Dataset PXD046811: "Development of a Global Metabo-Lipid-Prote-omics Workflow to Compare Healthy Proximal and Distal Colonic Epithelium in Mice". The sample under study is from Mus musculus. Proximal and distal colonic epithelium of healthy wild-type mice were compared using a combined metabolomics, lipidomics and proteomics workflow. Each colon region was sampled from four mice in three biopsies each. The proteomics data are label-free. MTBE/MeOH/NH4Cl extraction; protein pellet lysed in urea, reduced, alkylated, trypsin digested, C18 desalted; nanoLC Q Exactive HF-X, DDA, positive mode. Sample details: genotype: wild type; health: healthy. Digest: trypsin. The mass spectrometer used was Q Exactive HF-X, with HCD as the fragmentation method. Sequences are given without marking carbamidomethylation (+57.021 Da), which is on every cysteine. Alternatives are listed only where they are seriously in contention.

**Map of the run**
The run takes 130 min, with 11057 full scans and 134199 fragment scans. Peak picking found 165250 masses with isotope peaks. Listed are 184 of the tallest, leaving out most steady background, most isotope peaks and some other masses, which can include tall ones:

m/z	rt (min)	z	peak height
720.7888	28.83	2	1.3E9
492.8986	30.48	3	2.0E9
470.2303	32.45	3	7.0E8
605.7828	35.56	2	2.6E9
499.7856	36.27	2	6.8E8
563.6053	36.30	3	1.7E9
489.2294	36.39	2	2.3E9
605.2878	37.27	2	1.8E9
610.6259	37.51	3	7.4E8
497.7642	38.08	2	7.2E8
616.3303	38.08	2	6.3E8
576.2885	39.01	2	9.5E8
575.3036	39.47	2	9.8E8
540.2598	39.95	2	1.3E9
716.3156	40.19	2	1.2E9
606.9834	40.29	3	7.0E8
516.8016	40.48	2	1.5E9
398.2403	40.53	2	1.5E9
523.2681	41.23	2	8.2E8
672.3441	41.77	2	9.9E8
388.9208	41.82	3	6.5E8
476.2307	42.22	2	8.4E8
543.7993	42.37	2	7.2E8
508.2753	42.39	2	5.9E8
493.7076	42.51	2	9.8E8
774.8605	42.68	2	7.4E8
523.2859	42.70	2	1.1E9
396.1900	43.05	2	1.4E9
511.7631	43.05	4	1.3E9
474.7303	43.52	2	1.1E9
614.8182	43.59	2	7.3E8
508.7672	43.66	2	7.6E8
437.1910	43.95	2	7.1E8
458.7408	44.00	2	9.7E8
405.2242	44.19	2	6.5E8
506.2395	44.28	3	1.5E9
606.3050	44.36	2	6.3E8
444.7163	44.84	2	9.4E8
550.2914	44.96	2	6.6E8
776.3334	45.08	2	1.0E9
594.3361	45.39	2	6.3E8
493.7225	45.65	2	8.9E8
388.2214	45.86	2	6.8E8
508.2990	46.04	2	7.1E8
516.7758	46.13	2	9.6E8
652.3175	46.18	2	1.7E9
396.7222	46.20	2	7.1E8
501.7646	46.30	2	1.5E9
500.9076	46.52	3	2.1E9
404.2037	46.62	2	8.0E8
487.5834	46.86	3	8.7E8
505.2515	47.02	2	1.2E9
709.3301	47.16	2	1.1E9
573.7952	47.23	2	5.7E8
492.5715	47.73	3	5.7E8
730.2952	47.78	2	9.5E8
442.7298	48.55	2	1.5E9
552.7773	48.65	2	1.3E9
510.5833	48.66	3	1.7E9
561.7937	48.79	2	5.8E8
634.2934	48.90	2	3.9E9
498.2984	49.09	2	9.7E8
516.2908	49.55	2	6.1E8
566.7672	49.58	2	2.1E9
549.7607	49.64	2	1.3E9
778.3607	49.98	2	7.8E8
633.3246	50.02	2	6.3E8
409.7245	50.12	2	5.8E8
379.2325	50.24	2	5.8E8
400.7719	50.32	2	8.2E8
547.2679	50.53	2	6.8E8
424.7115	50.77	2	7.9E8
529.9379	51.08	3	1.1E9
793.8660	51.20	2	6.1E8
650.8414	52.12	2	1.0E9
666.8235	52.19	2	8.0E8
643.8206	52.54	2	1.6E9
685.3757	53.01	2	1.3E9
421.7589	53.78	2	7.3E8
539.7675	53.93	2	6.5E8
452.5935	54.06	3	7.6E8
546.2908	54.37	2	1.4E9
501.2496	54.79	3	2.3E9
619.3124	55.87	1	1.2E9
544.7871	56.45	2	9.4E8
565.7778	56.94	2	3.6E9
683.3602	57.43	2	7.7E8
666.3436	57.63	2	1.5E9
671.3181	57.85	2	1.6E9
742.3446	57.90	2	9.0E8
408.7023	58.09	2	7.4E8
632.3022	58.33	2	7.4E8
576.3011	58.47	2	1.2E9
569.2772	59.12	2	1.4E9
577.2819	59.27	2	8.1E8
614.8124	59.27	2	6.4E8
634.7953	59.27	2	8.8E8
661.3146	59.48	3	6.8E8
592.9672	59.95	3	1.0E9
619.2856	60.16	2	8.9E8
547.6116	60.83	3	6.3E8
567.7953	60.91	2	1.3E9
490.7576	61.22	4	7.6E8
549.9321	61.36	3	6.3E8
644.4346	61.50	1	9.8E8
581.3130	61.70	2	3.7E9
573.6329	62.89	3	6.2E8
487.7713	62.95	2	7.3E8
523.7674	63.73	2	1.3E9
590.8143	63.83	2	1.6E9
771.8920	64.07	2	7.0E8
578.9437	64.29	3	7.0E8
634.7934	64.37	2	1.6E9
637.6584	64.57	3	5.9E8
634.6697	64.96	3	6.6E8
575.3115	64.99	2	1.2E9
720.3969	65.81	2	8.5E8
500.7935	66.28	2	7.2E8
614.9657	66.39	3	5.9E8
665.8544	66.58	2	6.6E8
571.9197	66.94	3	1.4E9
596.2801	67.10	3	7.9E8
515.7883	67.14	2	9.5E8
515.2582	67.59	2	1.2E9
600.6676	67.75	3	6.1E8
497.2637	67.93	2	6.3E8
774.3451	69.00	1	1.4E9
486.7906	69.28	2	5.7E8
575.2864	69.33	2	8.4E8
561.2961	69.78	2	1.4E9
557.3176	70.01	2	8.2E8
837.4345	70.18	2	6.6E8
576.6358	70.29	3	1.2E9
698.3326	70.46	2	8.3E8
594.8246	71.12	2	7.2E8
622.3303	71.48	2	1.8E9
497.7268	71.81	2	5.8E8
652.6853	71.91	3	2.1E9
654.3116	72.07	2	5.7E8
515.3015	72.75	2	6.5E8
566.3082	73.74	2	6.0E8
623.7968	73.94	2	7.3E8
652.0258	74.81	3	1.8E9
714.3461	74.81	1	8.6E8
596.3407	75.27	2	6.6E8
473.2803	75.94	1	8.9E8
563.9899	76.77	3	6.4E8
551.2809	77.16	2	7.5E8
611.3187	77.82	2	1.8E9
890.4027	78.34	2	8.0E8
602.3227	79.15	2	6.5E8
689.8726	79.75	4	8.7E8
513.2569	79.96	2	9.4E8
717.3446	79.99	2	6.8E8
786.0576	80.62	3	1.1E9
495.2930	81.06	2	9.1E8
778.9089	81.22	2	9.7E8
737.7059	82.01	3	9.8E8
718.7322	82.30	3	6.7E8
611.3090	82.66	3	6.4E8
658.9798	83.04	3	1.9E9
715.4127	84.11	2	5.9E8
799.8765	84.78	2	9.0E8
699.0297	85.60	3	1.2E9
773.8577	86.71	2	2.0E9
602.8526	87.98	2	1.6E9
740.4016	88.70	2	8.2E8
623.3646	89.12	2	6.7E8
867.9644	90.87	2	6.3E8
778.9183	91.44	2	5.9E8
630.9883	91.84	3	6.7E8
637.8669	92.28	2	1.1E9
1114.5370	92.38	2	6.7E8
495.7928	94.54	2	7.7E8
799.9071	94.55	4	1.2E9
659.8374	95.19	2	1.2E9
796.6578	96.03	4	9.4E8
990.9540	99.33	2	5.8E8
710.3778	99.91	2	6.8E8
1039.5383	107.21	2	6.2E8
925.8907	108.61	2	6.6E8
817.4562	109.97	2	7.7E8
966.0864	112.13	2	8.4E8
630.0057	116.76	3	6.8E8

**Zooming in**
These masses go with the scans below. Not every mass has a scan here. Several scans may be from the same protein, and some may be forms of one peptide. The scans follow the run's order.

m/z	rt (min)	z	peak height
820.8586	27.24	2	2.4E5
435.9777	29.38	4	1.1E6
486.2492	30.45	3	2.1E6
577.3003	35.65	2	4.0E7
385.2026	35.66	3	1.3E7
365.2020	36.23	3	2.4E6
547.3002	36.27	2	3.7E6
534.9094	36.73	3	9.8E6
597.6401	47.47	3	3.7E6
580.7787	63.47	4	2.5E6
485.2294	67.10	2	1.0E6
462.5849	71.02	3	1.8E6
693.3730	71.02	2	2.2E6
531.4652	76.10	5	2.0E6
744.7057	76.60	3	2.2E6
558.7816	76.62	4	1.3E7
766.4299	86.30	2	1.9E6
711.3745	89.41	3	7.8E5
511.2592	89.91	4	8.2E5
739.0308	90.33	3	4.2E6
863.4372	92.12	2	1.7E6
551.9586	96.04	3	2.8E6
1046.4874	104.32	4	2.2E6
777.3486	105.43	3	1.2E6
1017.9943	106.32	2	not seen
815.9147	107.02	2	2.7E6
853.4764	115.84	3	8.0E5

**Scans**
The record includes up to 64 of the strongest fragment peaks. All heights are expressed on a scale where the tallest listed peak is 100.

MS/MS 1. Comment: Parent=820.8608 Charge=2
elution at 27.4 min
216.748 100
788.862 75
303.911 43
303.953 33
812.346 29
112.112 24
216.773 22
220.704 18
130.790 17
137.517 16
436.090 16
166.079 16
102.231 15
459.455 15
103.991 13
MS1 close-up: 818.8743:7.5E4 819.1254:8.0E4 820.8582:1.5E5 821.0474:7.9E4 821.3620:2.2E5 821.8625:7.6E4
Fragment annotation: [(812.346, "y6")]
Proposed peptide: HTAEVQYNFTCDR
P(correct): 60%
Source protein: Zinc finger protein 653 (Znf653, Q6YND2), if the peptide is right

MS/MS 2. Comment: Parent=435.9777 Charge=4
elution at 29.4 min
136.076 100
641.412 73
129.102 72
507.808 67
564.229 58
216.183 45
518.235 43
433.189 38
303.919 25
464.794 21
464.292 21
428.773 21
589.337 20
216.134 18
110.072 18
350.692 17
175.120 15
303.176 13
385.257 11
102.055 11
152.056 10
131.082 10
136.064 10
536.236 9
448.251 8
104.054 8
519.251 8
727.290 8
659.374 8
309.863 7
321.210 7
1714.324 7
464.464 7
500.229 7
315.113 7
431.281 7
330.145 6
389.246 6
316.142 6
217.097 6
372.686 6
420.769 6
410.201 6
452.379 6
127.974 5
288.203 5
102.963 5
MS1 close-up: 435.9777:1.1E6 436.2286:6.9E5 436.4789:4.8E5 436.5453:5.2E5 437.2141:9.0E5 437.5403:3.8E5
Fragment annotation: [(175.120, "y1"), (303.176, "y3"), (431.281, "y4"), (641.412, "y6"), (321.210, "y6^2+"), (385.257, "y7^2+"), (428.773, "y8^2+"), (464.292, "y9^2+"), (309.863, "y9^3+"), (507.808, "y10^2+"), (589.337, "y11^2+"), (433.189, "b3"), (217.097, "b3^2+"), (564.229, "b4"), (727.290, "b5"), (500.229, "b4-CH4SO"), (536.236, "a4"), (216.134, "internal SK"), (102.055, "imm E"), (104.054, "imm M"), (136.076, "imm Y"), (464.794, "y9^2+ iso1")]
Proposed peptide: M[Oxidation]REMYSASKPLKGAR
P(correct): 95%
Source protein: Adenosylhomocysteinase (Ahcy, P50247)

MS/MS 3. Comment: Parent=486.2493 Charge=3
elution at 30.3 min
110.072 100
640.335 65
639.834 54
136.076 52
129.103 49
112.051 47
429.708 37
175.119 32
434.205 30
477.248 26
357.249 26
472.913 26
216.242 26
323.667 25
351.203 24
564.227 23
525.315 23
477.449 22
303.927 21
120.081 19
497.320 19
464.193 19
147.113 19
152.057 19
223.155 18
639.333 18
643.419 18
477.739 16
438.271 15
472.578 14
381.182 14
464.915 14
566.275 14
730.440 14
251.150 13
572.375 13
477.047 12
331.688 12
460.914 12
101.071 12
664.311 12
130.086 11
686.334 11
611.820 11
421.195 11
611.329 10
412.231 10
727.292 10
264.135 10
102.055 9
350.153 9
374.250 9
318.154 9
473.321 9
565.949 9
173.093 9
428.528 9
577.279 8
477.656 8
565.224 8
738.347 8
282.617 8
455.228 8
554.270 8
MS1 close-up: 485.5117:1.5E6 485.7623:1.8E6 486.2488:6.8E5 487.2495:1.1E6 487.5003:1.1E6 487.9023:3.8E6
Relative to scan 2, the neutral mass is about 284.16 Da lighter. The peaks in common include scan 2's b4 and b5. Moved by the same mass: that scan's y6 to 357.249 (y3 here).
Fragment annotation: [(147.113, "y1"), (357.249, "y3"), (572.375, "y5"), (643.419, "y6"), (730.440, "y7"), (564.227, "b4"), (282.617, "b4^2+"), (727.292, "b5"), (129.103, "y1-H2O"), (130.086, "y1-NH3"), (464.915, "precursor-CH4SO^3+"), (102.055, "imm E"), (136.076, "imm Y")]
Proposed peptide: MREM[Oxidation]YSASKPLK
P(correct): 65%
Alternatives: M[Oxidation]REMYSASKPLK, probability 35%
Too few site-determining ions to place the modification firmly.
Source protein: Adenosylhomocysteinase (Ahcy, P50247)

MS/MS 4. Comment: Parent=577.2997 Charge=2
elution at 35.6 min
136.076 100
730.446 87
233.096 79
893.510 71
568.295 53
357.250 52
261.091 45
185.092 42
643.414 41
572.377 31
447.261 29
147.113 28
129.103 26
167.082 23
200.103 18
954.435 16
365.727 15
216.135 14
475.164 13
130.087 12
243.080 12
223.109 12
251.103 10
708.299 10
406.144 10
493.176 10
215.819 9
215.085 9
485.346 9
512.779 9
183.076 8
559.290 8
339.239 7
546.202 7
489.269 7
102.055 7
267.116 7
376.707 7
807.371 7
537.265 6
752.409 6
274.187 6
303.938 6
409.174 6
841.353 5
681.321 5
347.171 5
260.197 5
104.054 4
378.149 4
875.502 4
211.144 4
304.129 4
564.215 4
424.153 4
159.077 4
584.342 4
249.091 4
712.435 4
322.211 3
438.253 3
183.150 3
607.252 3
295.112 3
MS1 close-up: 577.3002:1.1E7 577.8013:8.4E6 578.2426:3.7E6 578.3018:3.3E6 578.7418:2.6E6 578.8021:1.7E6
Fragment annotation: [(147.113, "y1"), (260.197, "y2"), (357.250, "y3"), (485.346, "y4"), (572.377, "y5"), (643.414, "y6"), (322.211, "y6^2+"), (730.446, "y7"), (365.727, "y7^2+"), (893.510, "y8"), (447.261, "y8^2+"), (512.779, "y9^2+"), (261.091, "b2"), (424.153, "b3"), (129.103, "y1-H2O"), (130.087, "y1-NH3"), (339.239, "y3-H2O"), (712.435, "y7-H2O"), (875.502, "y8-H2O"), (438.253, "y8-H2O^2+"), (243.080, "b2-H2O"), (406.144, "b3-H2O"), (493.176, "b4-H2O"), (564.215, "b5-H2O"), (102.055, "a1"), (233.096, "a2"), (568.295, "precursor-H2O^2+"), (159.077, "internal SA"), (183.150, "internal PL-CO"), (211.144, "internal PL"), (216.135, "internal SK"), (223.109, "internal YS-CO"), (251.103, "internal YS"), (267.116, "internal MY-CO"), (295.112, "internal MY"), (409.174, "internal YSAS"), (104.054, "imm M"), (136.076, "imm Y")]
Proposed peptide: EMYSASKPLK
P(correct): 99%
Source protein: Adenosylhomocysteinase (Ahcy, P50247)
Probable co-eluting peptide: AQFVTCGQDK (2+, m/z 577.27): b2 200.103, b3 347.171, y5 607.252, y6 708.299, y7 807.371, y8 954.435

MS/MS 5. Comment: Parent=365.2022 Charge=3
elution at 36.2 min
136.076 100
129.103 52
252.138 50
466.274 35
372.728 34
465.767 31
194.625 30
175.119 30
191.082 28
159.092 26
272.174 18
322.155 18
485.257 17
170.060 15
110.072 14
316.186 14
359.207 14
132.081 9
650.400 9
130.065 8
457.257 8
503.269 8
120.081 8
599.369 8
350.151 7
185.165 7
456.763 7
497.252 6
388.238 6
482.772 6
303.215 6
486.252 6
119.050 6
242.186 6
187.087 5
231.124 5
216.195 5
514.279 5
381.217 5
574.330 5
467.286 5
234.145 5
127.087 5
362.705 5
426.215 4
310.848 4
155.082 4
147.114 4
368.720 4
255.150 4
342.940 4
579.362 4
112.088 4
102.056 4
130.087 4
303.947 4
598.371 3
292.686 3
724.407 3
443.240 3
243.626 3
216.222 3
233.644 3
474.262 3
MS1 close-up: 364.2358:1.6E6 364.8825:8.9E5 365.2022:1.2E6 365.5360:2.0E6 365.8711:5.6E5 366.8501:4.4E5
Fragment annotation: [(175.119, "y1"), (388.238, "y3"), (194.625, "y3^2+"), (503.269, "y4"), (252.138, "y4^2+"), (316.186, "y5^2+"), (372.728, "y6^2+"), (465.767, "y7^2+"), (310.848, "y7^3+"), (350.151, "b2"), (485.257, "y4-H2O"), (243.626, "y4-NH3^2+"), (457.257, "y7-NH3^2+"), (322.155, "a2"), (242.186, "internal LK"), (112.088, "imm R-NH3"), (136.076, "imm Y"), (159.092, "imm W")]
Proposed peptide: YWLKN[Deamidated]GRR
P(correct): 99%
Source protein: Adenosylhomocysteinase (Ahcy, P50247)

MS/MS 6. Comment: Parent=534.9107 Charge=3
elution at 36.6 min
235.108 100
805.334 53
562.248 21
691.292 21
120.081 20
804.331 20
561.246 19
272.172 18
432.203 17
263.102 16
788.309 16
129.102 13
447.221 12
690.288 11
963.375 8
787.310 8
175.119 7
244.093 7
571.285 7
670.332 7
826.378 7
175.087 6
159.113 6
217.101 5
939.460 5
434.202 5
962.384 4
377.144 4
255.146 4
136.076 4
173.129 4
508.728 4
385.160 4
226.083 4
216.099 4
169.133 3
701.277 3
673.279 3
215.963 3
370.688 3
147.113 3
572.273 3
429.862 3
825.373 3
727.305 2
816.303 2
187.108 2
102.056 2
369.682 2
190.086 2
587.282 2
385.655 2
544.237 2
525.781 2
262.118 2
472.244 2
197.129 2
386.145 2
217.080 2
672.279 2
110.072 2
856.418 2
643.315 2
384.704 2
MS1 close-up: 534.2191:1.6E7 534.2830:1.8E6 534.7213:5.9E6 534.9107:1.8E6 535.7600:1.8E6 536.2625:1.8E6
Fragment annotation: [(175.119, "y1"), (369.682, "y5^2+"), (508.728, "y7^2+"), (429.862, "y9^3+"), (587.282, "b5"), (173.129, "a2"), (102.056, "imm E"), (136.076, "imm Y")]
Proposed peptide: SIDRDYDRDYER
P(correct): 90%
Source protein: Tight junction protein 2 (Tjp2, Q9Z0U1)
Probable co-eluting peptide: DFNEECPR (2+, m/z 533.72): b2 263.102, y2 272.172, y3 432.203, y4 561.246, y5 690.288, y6 804.331

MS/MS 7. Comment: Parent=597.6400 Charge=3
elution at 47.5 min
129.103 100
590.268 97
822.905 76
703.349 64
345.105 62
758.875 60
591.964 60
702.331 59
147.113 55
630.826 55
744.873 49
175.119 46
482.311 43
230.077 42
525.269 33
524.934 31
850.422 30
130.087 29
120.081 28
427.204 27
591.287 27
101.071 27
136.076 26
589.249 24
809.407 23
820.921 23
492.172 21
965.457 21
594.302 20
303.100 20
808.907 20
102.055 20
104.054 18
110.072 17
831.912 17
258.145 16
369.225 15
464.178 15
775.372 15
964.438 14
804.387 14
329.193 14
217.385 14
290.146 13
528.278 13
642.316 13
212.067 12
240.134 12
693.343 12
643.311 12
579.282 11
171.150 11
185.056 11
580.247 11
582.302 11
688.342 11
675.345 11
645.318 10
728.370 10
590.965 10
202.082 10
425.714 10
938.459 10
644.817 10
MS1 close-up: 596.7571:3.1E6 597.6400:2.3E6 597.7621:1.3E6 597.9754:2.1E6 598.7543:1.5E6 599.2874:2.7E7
Fragment annotation: [(147.113, "y1"), (528.278, "b4"), (675.345, "b5"), (804.387, "b6"), (702.331, "b11^2+"), (758.875, "b12^2+"), (822.905, "b13^2+"), (129.103, "y1-H2O"), (130.087, "y1-NH3"), (258.145, "y2-NH3"), (808.907, "y13-H2O^2+"), (591.964, "precursor-NH3^3+"), (101.071, "imm Q"), (102.055, "imm E"), (120.081, "imm F"), (809.407, "y13-H2O^2+ iso1")]
Proposed peptide: RLEEFEGEREQLQK
P(correct): 90%
Source protein: Golgin subfamily A member 3 (Golga3, P55937)

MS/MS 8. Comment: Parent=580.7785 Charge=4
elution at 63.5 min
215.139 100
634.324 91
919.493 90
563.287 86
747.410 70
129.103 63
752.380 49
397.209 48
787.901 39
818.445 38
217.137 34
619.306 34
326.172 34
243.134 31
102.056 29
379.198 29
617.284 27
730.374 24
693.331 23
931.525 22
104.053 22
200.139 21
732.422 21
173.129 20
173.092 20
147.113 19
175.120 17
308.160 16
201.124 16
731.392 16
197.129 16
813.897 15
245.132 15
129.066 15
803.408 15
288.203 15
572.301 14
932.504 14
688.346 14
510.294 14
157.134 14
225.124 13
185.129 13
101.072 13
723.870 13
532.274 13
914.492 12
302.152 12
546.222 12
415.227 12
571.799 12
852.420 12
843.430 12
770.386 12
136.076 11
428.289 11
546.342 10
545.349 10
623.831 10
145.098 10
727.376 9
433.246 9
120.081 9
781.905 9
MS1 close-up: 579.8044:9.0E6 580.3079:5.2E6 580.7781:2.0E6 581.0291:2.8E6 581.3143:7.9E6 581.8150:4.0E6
Fragment annotation: [(147.113, "y1"), (623.831, "y10^2+"), (688.346, "y11^2+"), (723.870, "y12^2+"), (752.380, "y13^2+"), (787.901, "y14^2+"), (852.420, "y15^2+"), (245.132, "b2"), (546.222, "b5"), (129.103, "y1-H2O"), (217.137, "a2"), (102.056, "imm E"), (104.053, "imm M")]
Proposed peptide: MLADDAEAGAEDEKEVEELKK
P(correct): 90%
Source protein: Zinc finger CCCH domain-containing protein 4 (Zc3h4, Q6ZPZ3)
Probable co-eluting peptide: EITALAPSTMK (2+, m/z 581.31): b2 243.134, y3 379.198, y5 563.287, y6 634.324, y7 747.410, y8 818.445, y9 919.493

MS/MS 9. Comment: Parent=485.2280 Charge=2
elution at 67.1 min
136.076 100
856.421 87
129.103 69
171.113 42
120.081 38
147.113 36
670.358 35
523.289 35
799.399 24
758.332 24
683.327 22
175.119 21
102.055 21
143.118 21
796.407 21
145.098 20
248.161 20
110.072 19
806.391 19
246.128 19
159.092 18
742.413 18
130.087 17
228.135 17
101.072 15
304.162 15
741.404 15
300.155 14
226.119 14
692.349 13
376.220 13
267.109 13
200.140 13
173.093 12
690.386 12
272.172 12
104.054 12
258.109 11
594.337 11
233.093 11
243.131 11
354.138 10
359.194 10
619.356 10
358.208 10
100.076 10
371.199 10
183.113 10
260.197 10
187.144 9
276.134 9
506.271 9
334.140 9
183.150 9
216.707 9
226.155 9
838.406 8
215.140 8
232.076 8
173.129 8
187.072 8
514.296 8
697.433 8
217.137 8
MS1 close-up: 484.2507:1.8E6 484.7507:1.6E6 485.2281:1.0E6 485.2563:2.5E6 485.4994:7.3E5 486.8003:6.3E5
Fragment annotation: [(147.113, "y1"), (260.197, "y2"), (692.349, "y5"), (806.391, "y6"), (129.103, "y1-H2O"), (130.087, "y1-NH3"), (104.054, "imm M"), (136.076, "imm Y"), (159.092, "imm W")]
Proposed peptide: YNDMWLK
P(correct): 99%
Source protein: Protein polybromo-1 (Pbrm1, Q8BSQ9)
Probable co-eluting peptide: LGEFFQTK (2+, m/z 485.26): b2 171.113, y2 248.161, b3 300.155, y3 376.220, y4 523.289, y5 670.358, y6 799.399, y7 856.421

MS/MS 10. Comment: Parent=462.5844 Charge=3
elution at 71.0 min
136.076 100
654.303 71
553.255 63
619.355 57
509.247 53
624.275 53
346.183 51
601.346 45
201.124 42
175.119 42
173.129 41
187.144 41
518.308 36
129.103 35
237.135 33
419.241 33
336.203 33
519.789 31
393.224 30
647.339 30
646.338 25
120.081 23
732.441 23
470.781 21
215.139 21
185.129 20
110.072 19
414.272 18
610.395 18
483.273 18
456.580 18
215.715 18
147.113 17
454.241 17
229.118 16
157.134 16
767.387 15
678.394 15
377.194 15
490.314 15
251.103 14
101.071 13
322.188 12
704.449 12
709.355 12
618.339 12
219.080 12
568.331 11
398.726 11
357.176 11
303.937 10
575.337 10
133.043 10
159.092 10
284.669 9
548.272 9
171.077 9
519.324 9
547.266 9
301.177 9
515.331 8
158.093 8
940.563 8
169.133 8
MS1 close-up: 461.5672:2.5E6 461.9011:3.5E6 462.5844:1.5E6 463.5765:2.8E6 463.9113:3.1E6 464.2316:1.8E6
Fragment annotation: [(175.119, "y1"), (322.188, "y2"), (393.224, "y3"), (553.255, "y4"), (654.303, "y5"), (767.387, "y6"), (419.241, "b3"), (518.308, "b4"), (619.355, "b5"), (732.441, "b6"), (158.093, "y1-NH3"), (120.081, "b2-NH3^2+"), (601.346, "b5-H2O"), (301.177, "b5-H2O^2+"), (490.314, "a4"), (704.449, "a6"), (456.580, "precursor-H2O^3+"), (133.043, "imm C(cam)"), (136.076, "imm Y")]
Proposed peptide: RVYVTLTCAFR
P(correct): 99%
Source protein: Beta-arrestin-1 (Arrb1, Q8BWG8)

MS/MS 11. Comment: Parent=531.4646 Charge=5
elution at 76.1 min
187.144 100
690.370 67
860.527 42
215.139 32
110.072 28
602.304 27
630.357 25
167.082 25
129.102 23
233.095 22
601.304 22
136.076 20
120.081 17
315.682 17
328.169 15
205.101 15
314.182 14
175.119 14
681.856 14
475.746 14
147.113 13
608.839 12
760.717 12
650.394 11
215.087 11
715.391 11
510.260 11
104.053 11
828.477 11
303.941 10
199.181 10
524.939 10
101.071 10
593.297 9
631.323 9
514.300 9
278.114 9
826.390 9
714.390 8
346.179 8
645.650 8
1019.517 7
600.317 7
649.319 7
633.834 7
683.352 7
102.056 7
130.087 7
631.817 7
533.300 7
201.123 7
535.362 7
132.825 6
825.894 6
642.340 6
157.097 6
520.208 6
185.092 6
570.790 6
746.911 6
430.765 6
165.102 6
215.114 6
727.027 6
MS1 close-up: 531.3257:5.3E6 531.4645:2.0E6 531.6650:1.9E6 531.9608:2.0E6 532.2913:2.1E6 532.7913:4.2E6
Fragment annotation: [(147.113, "y1"), (533.300, "y5"), (630.357, "y6"), (315.682, "y6^2+"), (1019.517, "y9"), (510.260, "y9^2+"), (645.650, "y16^3+"), (683.352, "y17^3+"), (727.027, "y18^3+"), (760.717, "y19^3+"), (129.102, "y1-H2O"), (130.087, "y1-NH3"), (102.056, "a1"), (233.095, "a2"), (346.179, "a3"), (104.053, "imm M"), (110.072, "imm H"), (136.076, "imm Y")]
Proposed peptide: EMITMLHYDLLHHPYEPSGNKK
P(correct): 90%
Source protein: Cell division cycle 5-like protein (Cdc5l, Q6A068)

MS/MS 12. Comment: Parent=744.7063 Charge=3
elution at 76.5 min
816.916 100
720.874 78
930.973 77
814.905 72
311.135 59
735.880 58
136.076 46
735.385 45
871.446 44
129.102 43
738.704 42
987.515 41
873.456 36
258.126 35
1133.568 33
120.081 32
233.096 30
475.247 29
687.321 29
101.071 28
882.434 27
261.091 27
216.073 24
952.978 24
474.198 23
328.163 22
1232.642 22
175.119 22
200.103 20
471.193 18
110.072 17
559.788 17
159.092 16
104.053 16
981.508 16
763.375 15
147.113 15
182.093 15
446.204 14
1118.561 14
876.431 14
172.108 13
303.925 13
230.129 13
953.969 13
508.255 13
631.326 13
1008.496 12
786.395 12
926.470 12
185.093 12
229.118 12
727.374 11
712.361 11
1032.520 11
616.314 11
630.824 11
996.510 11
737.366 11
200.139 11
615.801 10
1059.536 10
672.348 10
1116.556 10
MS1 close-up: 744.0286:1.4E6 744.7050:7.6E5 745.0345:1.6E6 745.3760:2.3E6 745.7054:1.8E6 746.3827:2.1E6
Fragment annotation: [(175.119, "y1"), (687.321, "y5"), (1059.536, "y8"), (615.801, "y10^2+"), (672.348, "y11^2+"), (720.874, "y12^2+"), (786.395, "y13^2+"), (814.905, "y14^2+"), (871.446, "y15^2+"), (952.978, "y16^2+"), (200.103, "b2"), (328.163, "b3"), (1116.556, "b10"), (712.361, "y12-NH3^2+"), (1008.496, "y17-NH3^2+"), (182.093, "b2-H2O"), (311.135, "b3-NH3"), (474.198, "b4-NH3"), (101.071, "a1"), (172.108, "a2"), (738.704, "precursor-H2O^3+"), (104.053, "imm M"), (110.072, "imm H"), (120.081, "imm F"), (136.076, "imm Y")]
Proposed peptide: QAQYLGMPINGPFKPDHYR
P(correct): 99%
Source protein: Adenosylhomocysteinase (Ahcy, P50247)
Probable co-eluting peptide: EQLHVSAVEMFAK (2+, m/z 744.88): y1 147.113, b4 508.255, y8 882.434, y9 981.508, y10 1118.561

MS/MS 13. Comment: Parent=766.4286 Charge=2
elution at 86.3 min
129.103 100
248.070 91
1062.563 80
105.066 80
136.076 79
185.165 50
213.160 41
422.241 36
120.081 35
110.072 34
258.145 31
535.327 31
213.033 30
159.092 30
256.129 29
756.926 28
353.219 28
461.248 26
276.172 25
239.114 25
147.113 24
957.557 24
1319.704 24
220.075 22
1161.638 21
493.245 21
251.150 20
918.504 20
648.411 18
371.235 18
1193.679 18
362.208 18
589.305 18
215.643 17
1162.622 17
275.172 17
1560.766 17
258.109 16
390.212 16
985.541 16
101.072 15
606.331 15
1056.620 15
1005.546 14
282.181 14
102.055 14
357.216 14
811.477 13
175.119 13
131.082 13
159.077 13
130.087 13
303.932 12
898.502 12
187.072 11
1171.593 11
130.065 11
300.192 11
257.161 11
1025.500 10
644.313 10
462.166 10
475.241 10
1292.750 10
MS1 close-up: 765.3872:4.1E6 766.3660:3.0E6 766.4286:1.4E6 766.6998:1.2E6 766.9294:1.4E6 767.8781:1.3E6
Fragment annotation: [(147.113, "y1"), (275.172, "y2"), (362.208, "y3"), (493.245, "y4"), (606.331, "y5"), (918.504, "y8"), (1005.546, "y9"), (1062.563, "y10"), (1161.638, "y11"), (1319.704, "y13"), (213.160, "b2"), (300.192, "b3"), (371.235, "b4"), (129.103, "y1-H2O"), (130.087, "y1-NH3"), (257.161, "y2-H2O"), (258.145, "y2-NH3"), (589.305, "y5-NH3"), (282.181, "b3-H2O"), (353.219, "b4-H2O"), (185.165, "a2"), (101.072, "imm Q")]
Proposed peptide: VLSAVGSAQLLMSQK
P(correct): 99%
Source protein: Disks large-associated protein 4 (Dlgap4, B1AZP2)

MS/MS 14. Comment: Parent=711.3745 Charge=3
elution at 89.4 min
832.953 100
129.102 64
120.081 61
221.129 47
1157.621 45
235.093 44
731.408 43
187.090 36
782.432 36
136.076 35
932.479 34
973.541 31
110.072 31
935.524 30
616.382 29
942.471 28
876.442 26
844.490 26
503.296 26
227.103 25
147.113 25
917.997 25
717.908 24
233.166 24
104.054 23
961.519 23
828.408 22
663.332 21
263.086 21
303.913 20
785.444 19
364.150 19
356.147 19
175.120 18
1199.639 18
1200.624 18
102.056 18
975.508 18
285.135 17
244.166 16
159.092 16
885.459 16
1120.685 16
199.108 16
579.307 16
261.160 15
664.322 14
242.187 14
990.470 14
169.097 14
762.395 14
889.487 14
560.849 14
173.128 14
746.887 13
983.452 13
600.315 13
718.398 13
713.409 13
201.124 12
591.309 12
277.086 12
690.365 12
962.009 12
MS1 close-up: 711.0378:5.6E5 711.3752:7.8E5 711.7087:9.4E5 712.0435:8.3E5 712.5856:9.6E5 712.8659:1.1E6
Fragment annotation: [(175.120, "y1"), (503.296, "y4"), (616.382, "y5"), (731.408, "y6"), (844.490, "y7"), (973.541, "y8"), (1199.639, "y10"), (600.315, "y10^2+"), (242.187, "b2"), (785.444, "b7"), (932.479, "b8"), (591.309, "y10-H2O^2+"), (356.147, "internal PEE"), (102.056, "imm E"), (104.054, "imm M")]
Proposed peptide: KLDVSIEM[Oxidation]PEELDISQLR with an M+1 precursor
P(correct): 90%
Source protein: Ubiquitin carboxyl-terminal hydrolase 5 (Usp5, P56399)

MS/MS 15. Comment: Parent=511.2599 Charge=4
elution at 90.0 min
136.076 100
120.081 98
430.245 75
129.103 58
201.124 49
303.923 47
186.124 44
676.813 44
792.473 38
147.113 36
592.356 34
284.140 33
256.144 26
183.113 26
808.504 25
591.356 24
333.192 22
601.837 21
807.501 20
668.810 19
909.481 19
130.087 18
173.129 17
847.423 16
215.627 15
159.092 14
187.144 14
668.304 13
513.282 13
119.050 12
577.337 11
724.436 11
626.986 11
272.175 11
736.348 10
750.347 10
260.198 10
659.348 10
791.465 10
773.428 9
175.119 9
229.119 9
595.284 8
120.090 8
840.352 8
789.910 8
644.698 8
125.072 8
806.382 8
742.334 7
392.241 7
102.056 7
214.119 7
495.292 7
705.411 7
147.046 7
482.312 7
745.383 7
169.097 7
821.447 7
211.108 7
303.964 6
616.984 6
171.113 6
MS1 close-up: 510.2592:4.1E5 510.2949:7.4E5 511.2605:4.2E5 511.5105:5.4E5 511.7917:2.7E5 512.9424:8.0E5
Fragment annotation: [(147.113, "y1"), (333.192, "y2"), (430.245, "y3"), (215.627, "y3^2+"), (601.837, "y9^2+"), (659.348, "y10^2+"), (789.910, "y12^2+"), (847.423, "y13^2+"), (626.986, "y15^3+"), (840.352, "b7"), (676.813, "b11^2+"), (750.347, "b12^2+"), (129.103, "y1-H2O"), (130.087, "y1-NH3"), (668.304, "b11-NH3^2+"), (186.124, "internal GK"), (201.124, "internal DI-CO"), (229.119, "internal DI"), (256.144, "internal PW-CO"), (284.140, "internal PW"), (513.282, "internal DIRQ"), (120.081, "imm F"), (136.076, "imm Y"), (159.092, "imm W"), (668.810, "b11-NH3^2+ iso1")]
Proposed peptide: YGKDFNDIRQDFLPWK
P(correct): 99%
Source protein: Metastasis-associated protein MTA2 (Mta2, Q9R190) (or a close relative)

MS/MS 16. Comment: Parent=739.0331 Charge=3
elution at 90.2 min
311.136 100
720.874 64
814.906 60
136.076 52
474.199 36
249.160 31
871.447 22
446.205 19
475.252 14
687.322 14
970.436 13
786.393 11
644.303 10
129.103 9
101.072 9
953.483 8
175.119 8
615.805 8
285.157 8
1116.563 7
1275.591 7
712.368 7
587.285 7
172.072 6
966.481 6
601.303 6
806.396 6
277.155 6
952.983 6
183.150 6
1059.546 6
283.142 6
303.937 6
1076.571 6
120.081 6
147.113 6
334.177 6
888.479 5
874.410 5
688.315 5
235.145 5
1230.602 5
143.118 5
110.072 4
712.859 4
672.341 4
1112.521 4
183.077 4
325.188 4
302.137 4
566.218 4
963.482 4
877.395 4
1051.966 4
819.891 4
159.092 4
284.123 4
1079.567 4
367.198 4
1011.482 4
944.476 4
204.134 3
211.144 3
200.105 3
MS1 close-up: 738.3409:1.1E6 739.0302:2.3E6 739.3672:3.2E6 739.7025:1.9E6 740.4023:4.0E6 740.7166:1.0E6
Against scan 12, this peptide measures about 17.02 Da lighter. Shared peaks include that scan's y8, y10^2+, y11^2+, y12^2+, y13^2+, y14^2+, y15^2+ and y16^2+. Shifted by that mass: that scan's b2 to 183.077, b3 to 311.136.
Fragment annotation: [(175.119, "y1"), (687.322, "y5"), (1059.546, "y8"), (1116.563, "y9"), (1230.602, "y10"), (615.805, "y10^2+"), (672.341, "y11^2+"), (720.874, "y12^2+"), (786.393, "y13^2+"), (814.906, "y14^2+"), (871.447, "y15^2+"), (952.983, "y16^2+"), (183.077, "b2"), (311.136, "b3"), (474.199, "b4"), (587.285, "b5"), (644.303, "b6"), (944.476, "y7-H2O"), (712.368, "y12-NH3^2+"), (806.396, "y14-NH3^2+"), (283.142, "a3"), (446.205, "a4"), (172.072, "internal NG"), (183.150, "internal PI-CO"), (200.105, "internal AQ"), (211.144, "internal PI"), (285.157, "internal ING"), (325.188, "internal PIN"), (101.072, "imm Q"), (110.072, "imm H"), (120.081, "imm F"), (136.076, "imm Y"), (953.483, "y16^2+ iso1")]
Proposed peptide: [Gln->pyro-Glu]-QAQYLGMPINGPFKPDHYR
P(correct): 99%
Source protein: Adenosylhomocysteinase (Ahcy, P50247)
Probable co-eluting peptide: LYGEDYTVYTHSFLCYGK (3+, m/z 739.34): y1 147.113, y2 204.134, b2 277.155, b3 334.177, y3 367.198, y7 874.410, y9 1112.521, y10 1275.591

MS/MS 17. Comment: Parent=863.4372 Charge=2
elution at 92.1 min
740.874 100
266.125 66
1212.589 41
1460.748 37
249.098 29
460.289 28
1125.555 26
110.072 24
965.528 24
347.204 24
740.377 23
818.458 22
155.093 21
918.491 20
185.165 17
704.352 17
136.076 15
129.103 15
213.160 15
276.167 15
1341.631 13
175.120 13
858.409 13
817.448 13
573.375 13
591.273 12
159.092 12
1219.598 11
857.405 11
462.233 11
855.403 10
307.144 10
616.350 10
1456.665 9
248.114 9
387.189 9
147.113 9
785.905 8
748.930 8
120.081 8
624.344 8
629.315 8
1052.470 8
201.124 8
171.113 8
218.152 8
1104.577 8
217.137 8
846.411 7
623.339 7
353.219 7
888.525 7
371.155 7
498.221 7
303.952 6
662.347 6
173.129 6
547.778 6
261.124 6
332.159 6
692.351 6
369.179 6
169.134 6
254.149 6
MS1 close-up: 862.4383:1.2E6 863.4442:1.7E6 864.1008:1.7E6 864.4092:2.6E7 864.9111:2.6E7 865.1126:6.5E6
Fragment annotation: [(147.113, "y1"), (307.144, "y2"), (1460.748, "y12"), (266.125, "b2"), (129.103, "y1-H2O"), (785.905, "y13-H2O^2+"), (248.114, "b2-H2O"), (249.098, "b2-NH3"), (110.072, "imm H"), (159.092, "imm W")]
Proposed peptide: HQPSWSLEVLELCK
P(correct): 90%
Source protein: Adenosine deaminase (Ada, P03958)
Probable co-eluting peptide: LGTDESCFNMILATR (2+, m/z 864.41): b2 171.113, y1 175.120, y2 276.167, y3 347.204, b4 387.189, y4 460.289, y5 573.375, y7 818.458, y8 965.528, y9 1125.555, y10 1212.589, y11 1341.631, y12 1456.665

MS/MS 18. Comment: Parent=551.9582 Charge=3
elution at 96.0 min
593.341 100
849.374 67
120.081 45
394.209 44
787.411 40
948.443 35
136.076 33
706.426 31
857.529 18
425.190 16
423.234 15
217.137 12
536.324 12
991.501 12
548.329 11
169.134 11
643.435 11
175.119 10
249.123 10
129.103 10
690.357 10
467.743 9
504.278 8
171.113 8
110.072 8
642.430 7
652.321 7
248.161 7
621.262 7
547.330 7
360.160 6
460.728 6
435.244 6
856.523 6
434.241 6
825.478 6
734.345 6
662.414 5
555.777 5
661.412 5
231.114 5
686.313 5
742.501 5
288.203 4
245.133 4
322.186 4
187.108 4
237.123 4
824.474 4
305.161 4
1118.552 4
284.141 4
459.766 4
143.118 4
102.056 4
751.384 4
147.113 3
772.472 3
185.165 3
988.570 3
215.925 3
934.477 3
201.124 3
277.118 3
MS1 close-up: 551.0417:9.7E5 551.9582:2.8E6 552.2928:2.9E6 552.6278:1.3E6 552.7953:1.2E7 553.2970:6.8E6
Fragment annotation: [(175.119, "y1"), (322.186, "y2"), (423.234, "y3"), (536.324, "y4"), (593.341, "y5"), (706.426, "y6"), (621.262, "b5"), (734.345, "b6"), (849.374, "b7"), (425.190, "b7^2+"), (948.443, "b8"), (1118.552, "b10"), (305.161, "y2-NH3"), (143.118, "internal LG-CO"), (171.113, "internal LG"), (231.114, "internal TF-H2O"), (249.123, "internal TF"), (102.056, "imm E"), (120.081, "imm F"), (136.076, "imm Y")]
Proposed peptide: YGREDLDVLGLTFR
P(correct): 99%
Source protein: Beta-arrestin-1 (Arrb1, Q8BWG8)

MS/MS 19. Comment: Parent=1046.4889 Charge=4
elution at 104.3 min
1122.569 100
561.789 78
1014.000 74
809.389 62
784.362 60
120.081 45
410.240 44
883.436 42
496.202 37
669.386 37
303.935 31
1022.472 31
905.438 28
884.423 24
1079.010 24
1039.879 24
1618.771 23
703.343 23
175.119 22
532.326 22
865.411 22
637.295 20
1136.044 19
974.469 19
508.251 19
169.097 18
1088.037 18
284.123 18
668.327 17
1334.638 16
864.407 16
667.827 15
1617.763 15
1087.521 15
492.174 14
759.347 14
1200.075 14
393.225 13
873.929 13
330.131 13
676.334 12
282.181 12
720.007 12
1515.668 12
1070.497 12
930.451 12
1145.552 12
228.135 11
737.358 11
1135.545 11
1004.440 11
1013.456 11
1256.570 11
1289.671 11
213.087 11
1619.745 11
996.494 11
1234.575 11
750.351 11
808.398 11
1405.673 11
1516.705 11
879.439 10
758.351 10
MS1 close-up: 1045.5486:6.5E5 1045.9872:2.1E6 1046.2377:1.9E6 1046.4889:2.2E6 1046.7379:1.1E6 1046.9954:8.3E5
Fragment annotation: [(175.119, "y1"), (393.225, "y3"), (508.251, "y4"), (637.295, "y5"), (784.362, "y6"), (883.436, "y7"), (1070.497, "y18^2+"), (974.469, "b8"), (759.347, "b13^2+"), (1022.472, "b18^2+"), (1079.010, "b19^2+"), (1135.545, "b20^2+"), (1200.075, "b21^2+"), (1013.456, "b18-H2O^2+"), (120.081, "imm F"), (1136.044, "b20^2+ iso1")]
Proposed peptide: EEPPHREVPESETPVDTNLIELDTNDDDIVFEDFAR
P(correct): 90%
Source protein: Beta-arrestin-1 (Arrb1, Q8BWG8)

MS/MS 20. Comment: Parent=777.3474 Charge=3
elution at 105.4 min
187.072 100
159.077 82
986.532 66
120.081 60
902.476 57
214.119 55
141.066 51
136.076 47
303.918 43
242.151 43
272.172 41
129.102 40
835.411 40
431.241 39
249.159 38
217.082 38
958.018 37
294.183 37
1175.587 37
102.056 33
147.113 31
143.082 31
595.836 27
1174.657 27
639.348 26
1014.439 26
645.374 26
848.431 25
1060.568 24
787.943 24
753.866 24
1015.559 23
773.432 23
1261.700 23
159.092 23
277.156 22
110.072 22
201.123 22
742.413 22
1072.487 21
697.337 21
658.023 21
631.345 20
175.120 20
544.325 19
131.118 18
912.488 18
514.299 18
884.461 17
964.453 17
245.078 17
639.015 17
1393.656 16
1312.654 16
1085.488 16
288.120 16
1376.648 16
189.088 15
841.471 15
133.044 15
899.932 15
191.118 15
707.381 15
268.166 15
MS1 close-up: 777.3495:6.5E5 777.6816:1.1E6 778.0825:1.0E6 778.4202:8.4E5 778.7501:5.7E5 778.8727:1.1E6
Fragment annotation: [(147.113, "y1"), (294.183, "y2"), (431.241, "y3"), (544.325, "y4"), (645.374, "y5"), (773.432, "y6"), (902.476, "y7"), (1015.559, "y8"), (1175.587, "y9"), (1393.656, "y10"), (697.337, "y10^2+"), (835.411, "y12^2+"), (899.932, "y13^2+"), (964.453, "y14^2+"), (1072.487, "y16^2+"), (187.072, "b2"), (288.120, "b3"), (129.102, "y1-H2O"), (277.156, "y2-NH3"), (884.461, "y7-H2O"), (1376.648, "y10-NH3"), (159.077, "a2"), (189.088, "internal TD-CO"), (217.082, "internal TD"), (245.078, "internal DE"), (102.056, "imm E"), (110.072, "imm H"), (120.081, "imm F"), (133.044, "imm C(cam)"), (136.076, "imm Y"), (159.092, "imm W")]
Proposed peptide: GETDEEYLW[Dioxidation]CIEQTLHFK
P(correct): 90%
Source protein: Adenosylhomocysteinase (Ahcy, P50247)

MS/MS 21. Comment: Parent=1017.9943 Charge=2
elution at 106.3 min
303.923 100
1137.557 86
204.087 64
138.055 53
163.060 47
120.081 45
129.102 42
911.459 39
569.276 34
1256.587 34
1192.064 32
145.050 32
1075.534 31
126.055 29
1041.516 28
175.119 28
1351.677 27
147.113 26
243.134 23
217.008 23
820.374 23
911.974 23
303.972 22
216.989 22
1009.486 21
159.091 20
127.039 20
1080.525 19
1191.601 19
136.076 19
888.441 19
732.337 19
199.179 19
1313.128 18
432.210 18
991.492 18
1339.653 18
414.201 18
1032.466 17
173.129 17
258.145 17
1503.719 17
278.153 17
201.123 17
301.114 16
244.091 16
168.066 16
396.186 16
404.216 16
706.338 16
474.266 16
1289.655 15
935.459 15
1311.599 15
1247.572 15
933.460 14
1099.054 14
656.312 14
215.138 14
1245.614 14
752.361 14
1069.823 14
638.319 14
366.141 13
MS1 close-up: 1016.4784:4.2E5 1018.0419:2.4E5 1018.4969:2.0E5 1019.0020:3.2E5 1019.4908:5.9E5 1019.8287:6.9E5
Fragment annotation: nothing assigned
Proposed peptide: no reliable match

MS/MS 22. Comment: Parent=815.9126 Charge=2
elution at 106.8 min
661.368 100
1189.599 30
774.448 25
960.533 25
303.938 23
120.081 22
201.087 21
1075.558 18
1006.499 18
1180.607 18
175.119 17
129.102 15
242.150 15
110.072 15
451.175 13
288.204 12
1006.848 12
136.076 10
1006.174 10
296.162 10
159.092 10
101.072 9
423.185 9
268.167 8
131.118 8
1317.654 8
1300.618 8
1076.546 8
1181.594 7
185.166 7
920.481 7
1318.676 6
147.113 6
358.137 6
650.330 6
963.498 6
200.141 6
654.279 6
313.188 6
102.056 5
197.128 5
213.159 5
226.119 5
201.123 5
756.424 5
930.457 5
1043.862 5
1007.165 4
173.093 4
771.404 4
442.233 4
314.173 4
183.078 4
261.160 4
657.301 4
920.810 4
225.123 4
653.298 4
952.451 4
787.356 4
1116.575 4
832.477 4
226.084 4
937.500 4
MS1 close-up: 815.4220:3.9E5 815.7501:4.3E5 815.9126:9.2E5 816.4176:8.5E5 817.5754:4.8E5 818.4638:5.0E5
Fragment annotation: [(175.119, "y1"), (288.204, "y2"), (661.368, "y5"), (774.448, "y6"), (960.533, "y7"), (1075.558, "y8"), (1189.599, "y9"), (1317.654, "y10"), (201.087, "b2"), (314.173, "b3"), (442.233, "b4"), (1300.618, "y10-NH3"), (650.330, "y10-H2O^2+"), (183.078, "b2-H2O"), (296.162, "b3-H2O"), (653.298, "b6-H2O"), (654.279, "b6-NH3"), (952.451, "b8-H2O"), (102.056, "a1"), (173.093, "a2"), (242.150, "internal LQ"), (313.188, "internal ALQ"), (358.137, "internal QND"), (101.072, "imm Q"), (120.081, "imm F"), (159.092, "imm W")]
Proposed peptide: EALQNDWLPFELR
P(correct): 99%
Source protein: UBX domain-containing protein 6 (Ubxn6, Q99PL6)

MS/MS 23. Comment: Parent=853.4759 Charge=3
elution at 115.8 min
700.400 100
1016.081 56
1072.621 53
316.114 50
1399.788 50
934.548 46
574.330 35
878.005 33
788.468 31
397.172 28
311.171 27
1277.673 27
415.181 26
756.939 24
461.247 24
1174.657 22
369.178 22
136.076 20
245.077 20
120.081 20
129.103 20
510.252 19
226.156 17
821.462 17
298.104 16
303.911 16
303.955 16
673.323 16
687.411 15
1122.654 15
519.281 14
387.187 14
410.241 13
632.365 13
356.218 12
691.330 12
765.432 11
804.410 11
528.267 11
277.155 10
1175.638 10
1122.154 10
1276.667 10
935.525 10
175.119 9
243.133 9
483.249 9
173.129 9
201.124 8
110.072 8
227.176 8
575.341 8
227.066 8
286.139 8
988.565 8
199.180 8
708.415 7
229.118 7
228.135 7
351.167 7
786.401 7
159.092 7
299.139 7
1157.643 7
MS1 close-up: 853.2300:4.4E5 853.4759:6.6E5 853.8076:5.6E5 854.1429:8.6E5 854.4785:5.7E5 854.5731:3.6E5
Fragment annotation: [(175.119, "y1"), (461.247, "y4"), (574.330, "y5"), (687.411, "y6"), (788.468, "y7"), (1399.788, "y13"), (700.400, "y13^2+"), (756.939, "y14^2+"), (821.462, "y15^2+"), (878.005, "y16^2+"), (934.548, "y17^2+"), (1016.081, "y18^2+"), (1072.621, "y19^2+"), (1122.154, "y20^2+"), (245.077, "b2"), (316.114, "b3"), (415.181, "b4"), (528.267, "b5"), (691.330, "b6"), (804.410, "b7"), (227.066, "b2-H2O"), (298.104, "b3-H2O"), (397.172, "b4-H2O"), (510.252, "b5-H2O"), (673.323, "b6-H2O"), (786.401, "b7-H2O"), (387.187, "a4"), (173.129, "internal TV-CO"), (199.180, "internal LL-CO"), (201.124, "internal TV"), (226.156, "internal PK"), (227.176, "internal LL"), (243.133, "internal LE"), (277.155, "internal LY"), (286.139, "internal DAV"), (356.218, "internal LLE"), (519.281, "internal YLLE"), (136.076, "imm Y"), (1122.654, "y20^2+ iso1")]
Proposed peptide: EDAVLYLLEIPKGETVTILAQSR
P(correct): 99%
Source protein: Tight junction protein 2 (Tjp2, Q9Z0U1)

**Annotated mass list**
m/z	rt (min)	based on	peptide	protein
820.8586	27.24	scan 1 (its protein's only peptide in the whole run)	HTAEVQYNFTCDR (uncertain)	Znf653, if the peptide is right (rests on one peptide)
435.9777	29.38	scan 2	M[Oxidation]REMYSASKPLKGAR	Ahcy
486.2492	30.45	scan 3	MREM[Oxidation]YSASKPLK (site uncertain)	Ahcy
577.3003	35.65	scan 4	EMYSASKPLK	Ahcy
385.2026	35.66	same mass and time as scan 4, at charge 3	EMYSASKPLK	Ahcy
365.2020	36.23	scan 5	YWLKN[Deamidated]GRR	Ahcy
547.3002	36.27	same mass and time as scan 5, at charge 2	YWLKN[Deamidated]GRR	Ahcy
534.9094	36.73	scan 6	SIDRDYDRDYER	Tjp2
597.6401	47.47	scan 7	RLEEFEGEREQLQK	Golga3
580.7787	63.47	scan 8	MLADDAEAGAEDEKEVEELKK	Zc3h4
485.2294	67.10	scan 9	YNDMWLK	Pbrm1
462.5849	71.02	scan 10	RVYVTLTCAFR	Arrb1
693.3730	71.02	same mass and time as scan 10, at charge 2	RVYVTLTCAFR	Arrb1
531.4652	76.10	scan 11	EMITMLHYDLLHHPYEPSGNKK	Cdc5l
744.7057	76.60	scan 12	QAQYLGMPINGPFKPDHYR	Ahcy
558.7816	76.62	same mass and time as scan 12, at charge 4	QAQYLGMPINGPFKPDHYR	Ahcy
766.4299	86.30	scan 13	VLSAVGSAQLLMSQK	Dlgap4
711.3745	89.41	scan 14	KLDVSIEM[Oxidation]PEELDISQLR with an M+1 precursor	Usp5
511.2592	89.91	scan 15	YGKDFNDIRQDFLPWK	Mta2 (or a close relative)
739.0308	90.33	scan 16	[Gln->pyro-Glu]-QAQYLGMPINGPFKPDHYR	Ahcy
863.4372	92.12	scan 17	HQPSWSLEVLELCK	Ada
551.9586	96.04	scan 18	YGREDLDVLGLTFR	Arrb1
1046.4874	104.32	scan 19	EEPPHREVPESETPVDTNLIELDTNDDDIVFEDFAR	Arrb1
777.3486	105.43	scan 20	GETDEEYLW[Dioxidation]CIEQTLHFK	Ahcy
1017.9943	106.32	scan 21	unknown	-
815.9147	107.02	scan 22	EALQNDWLPFELR	Ubxn6
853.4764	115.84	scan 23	EDAVLYLLEIPKGETVTILAQSR	Tjp2

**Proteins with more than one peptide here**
- Scans 2, 3, 4, 5, 12, 16 and 20: 6 peptides of Adenosylhomocysteinase (Ahcy, P50247). These scans cover residues 35-49, 104-121, 328-335 and 413-431 of its 432 residues.
- Scans 6 and 23: 2 peptides of Tight junction protein 2 (Tjp2, Q9Z0U1). These scans cover residues 213-224 and 549-571 of its 1167 residues.
- Scans 10, 18 and 19: 3 peptides of Beta-arrestin-1 (Arrb1, Q8BWG8). These scans cover residues 52-76 and 358-393 of its 418 residues.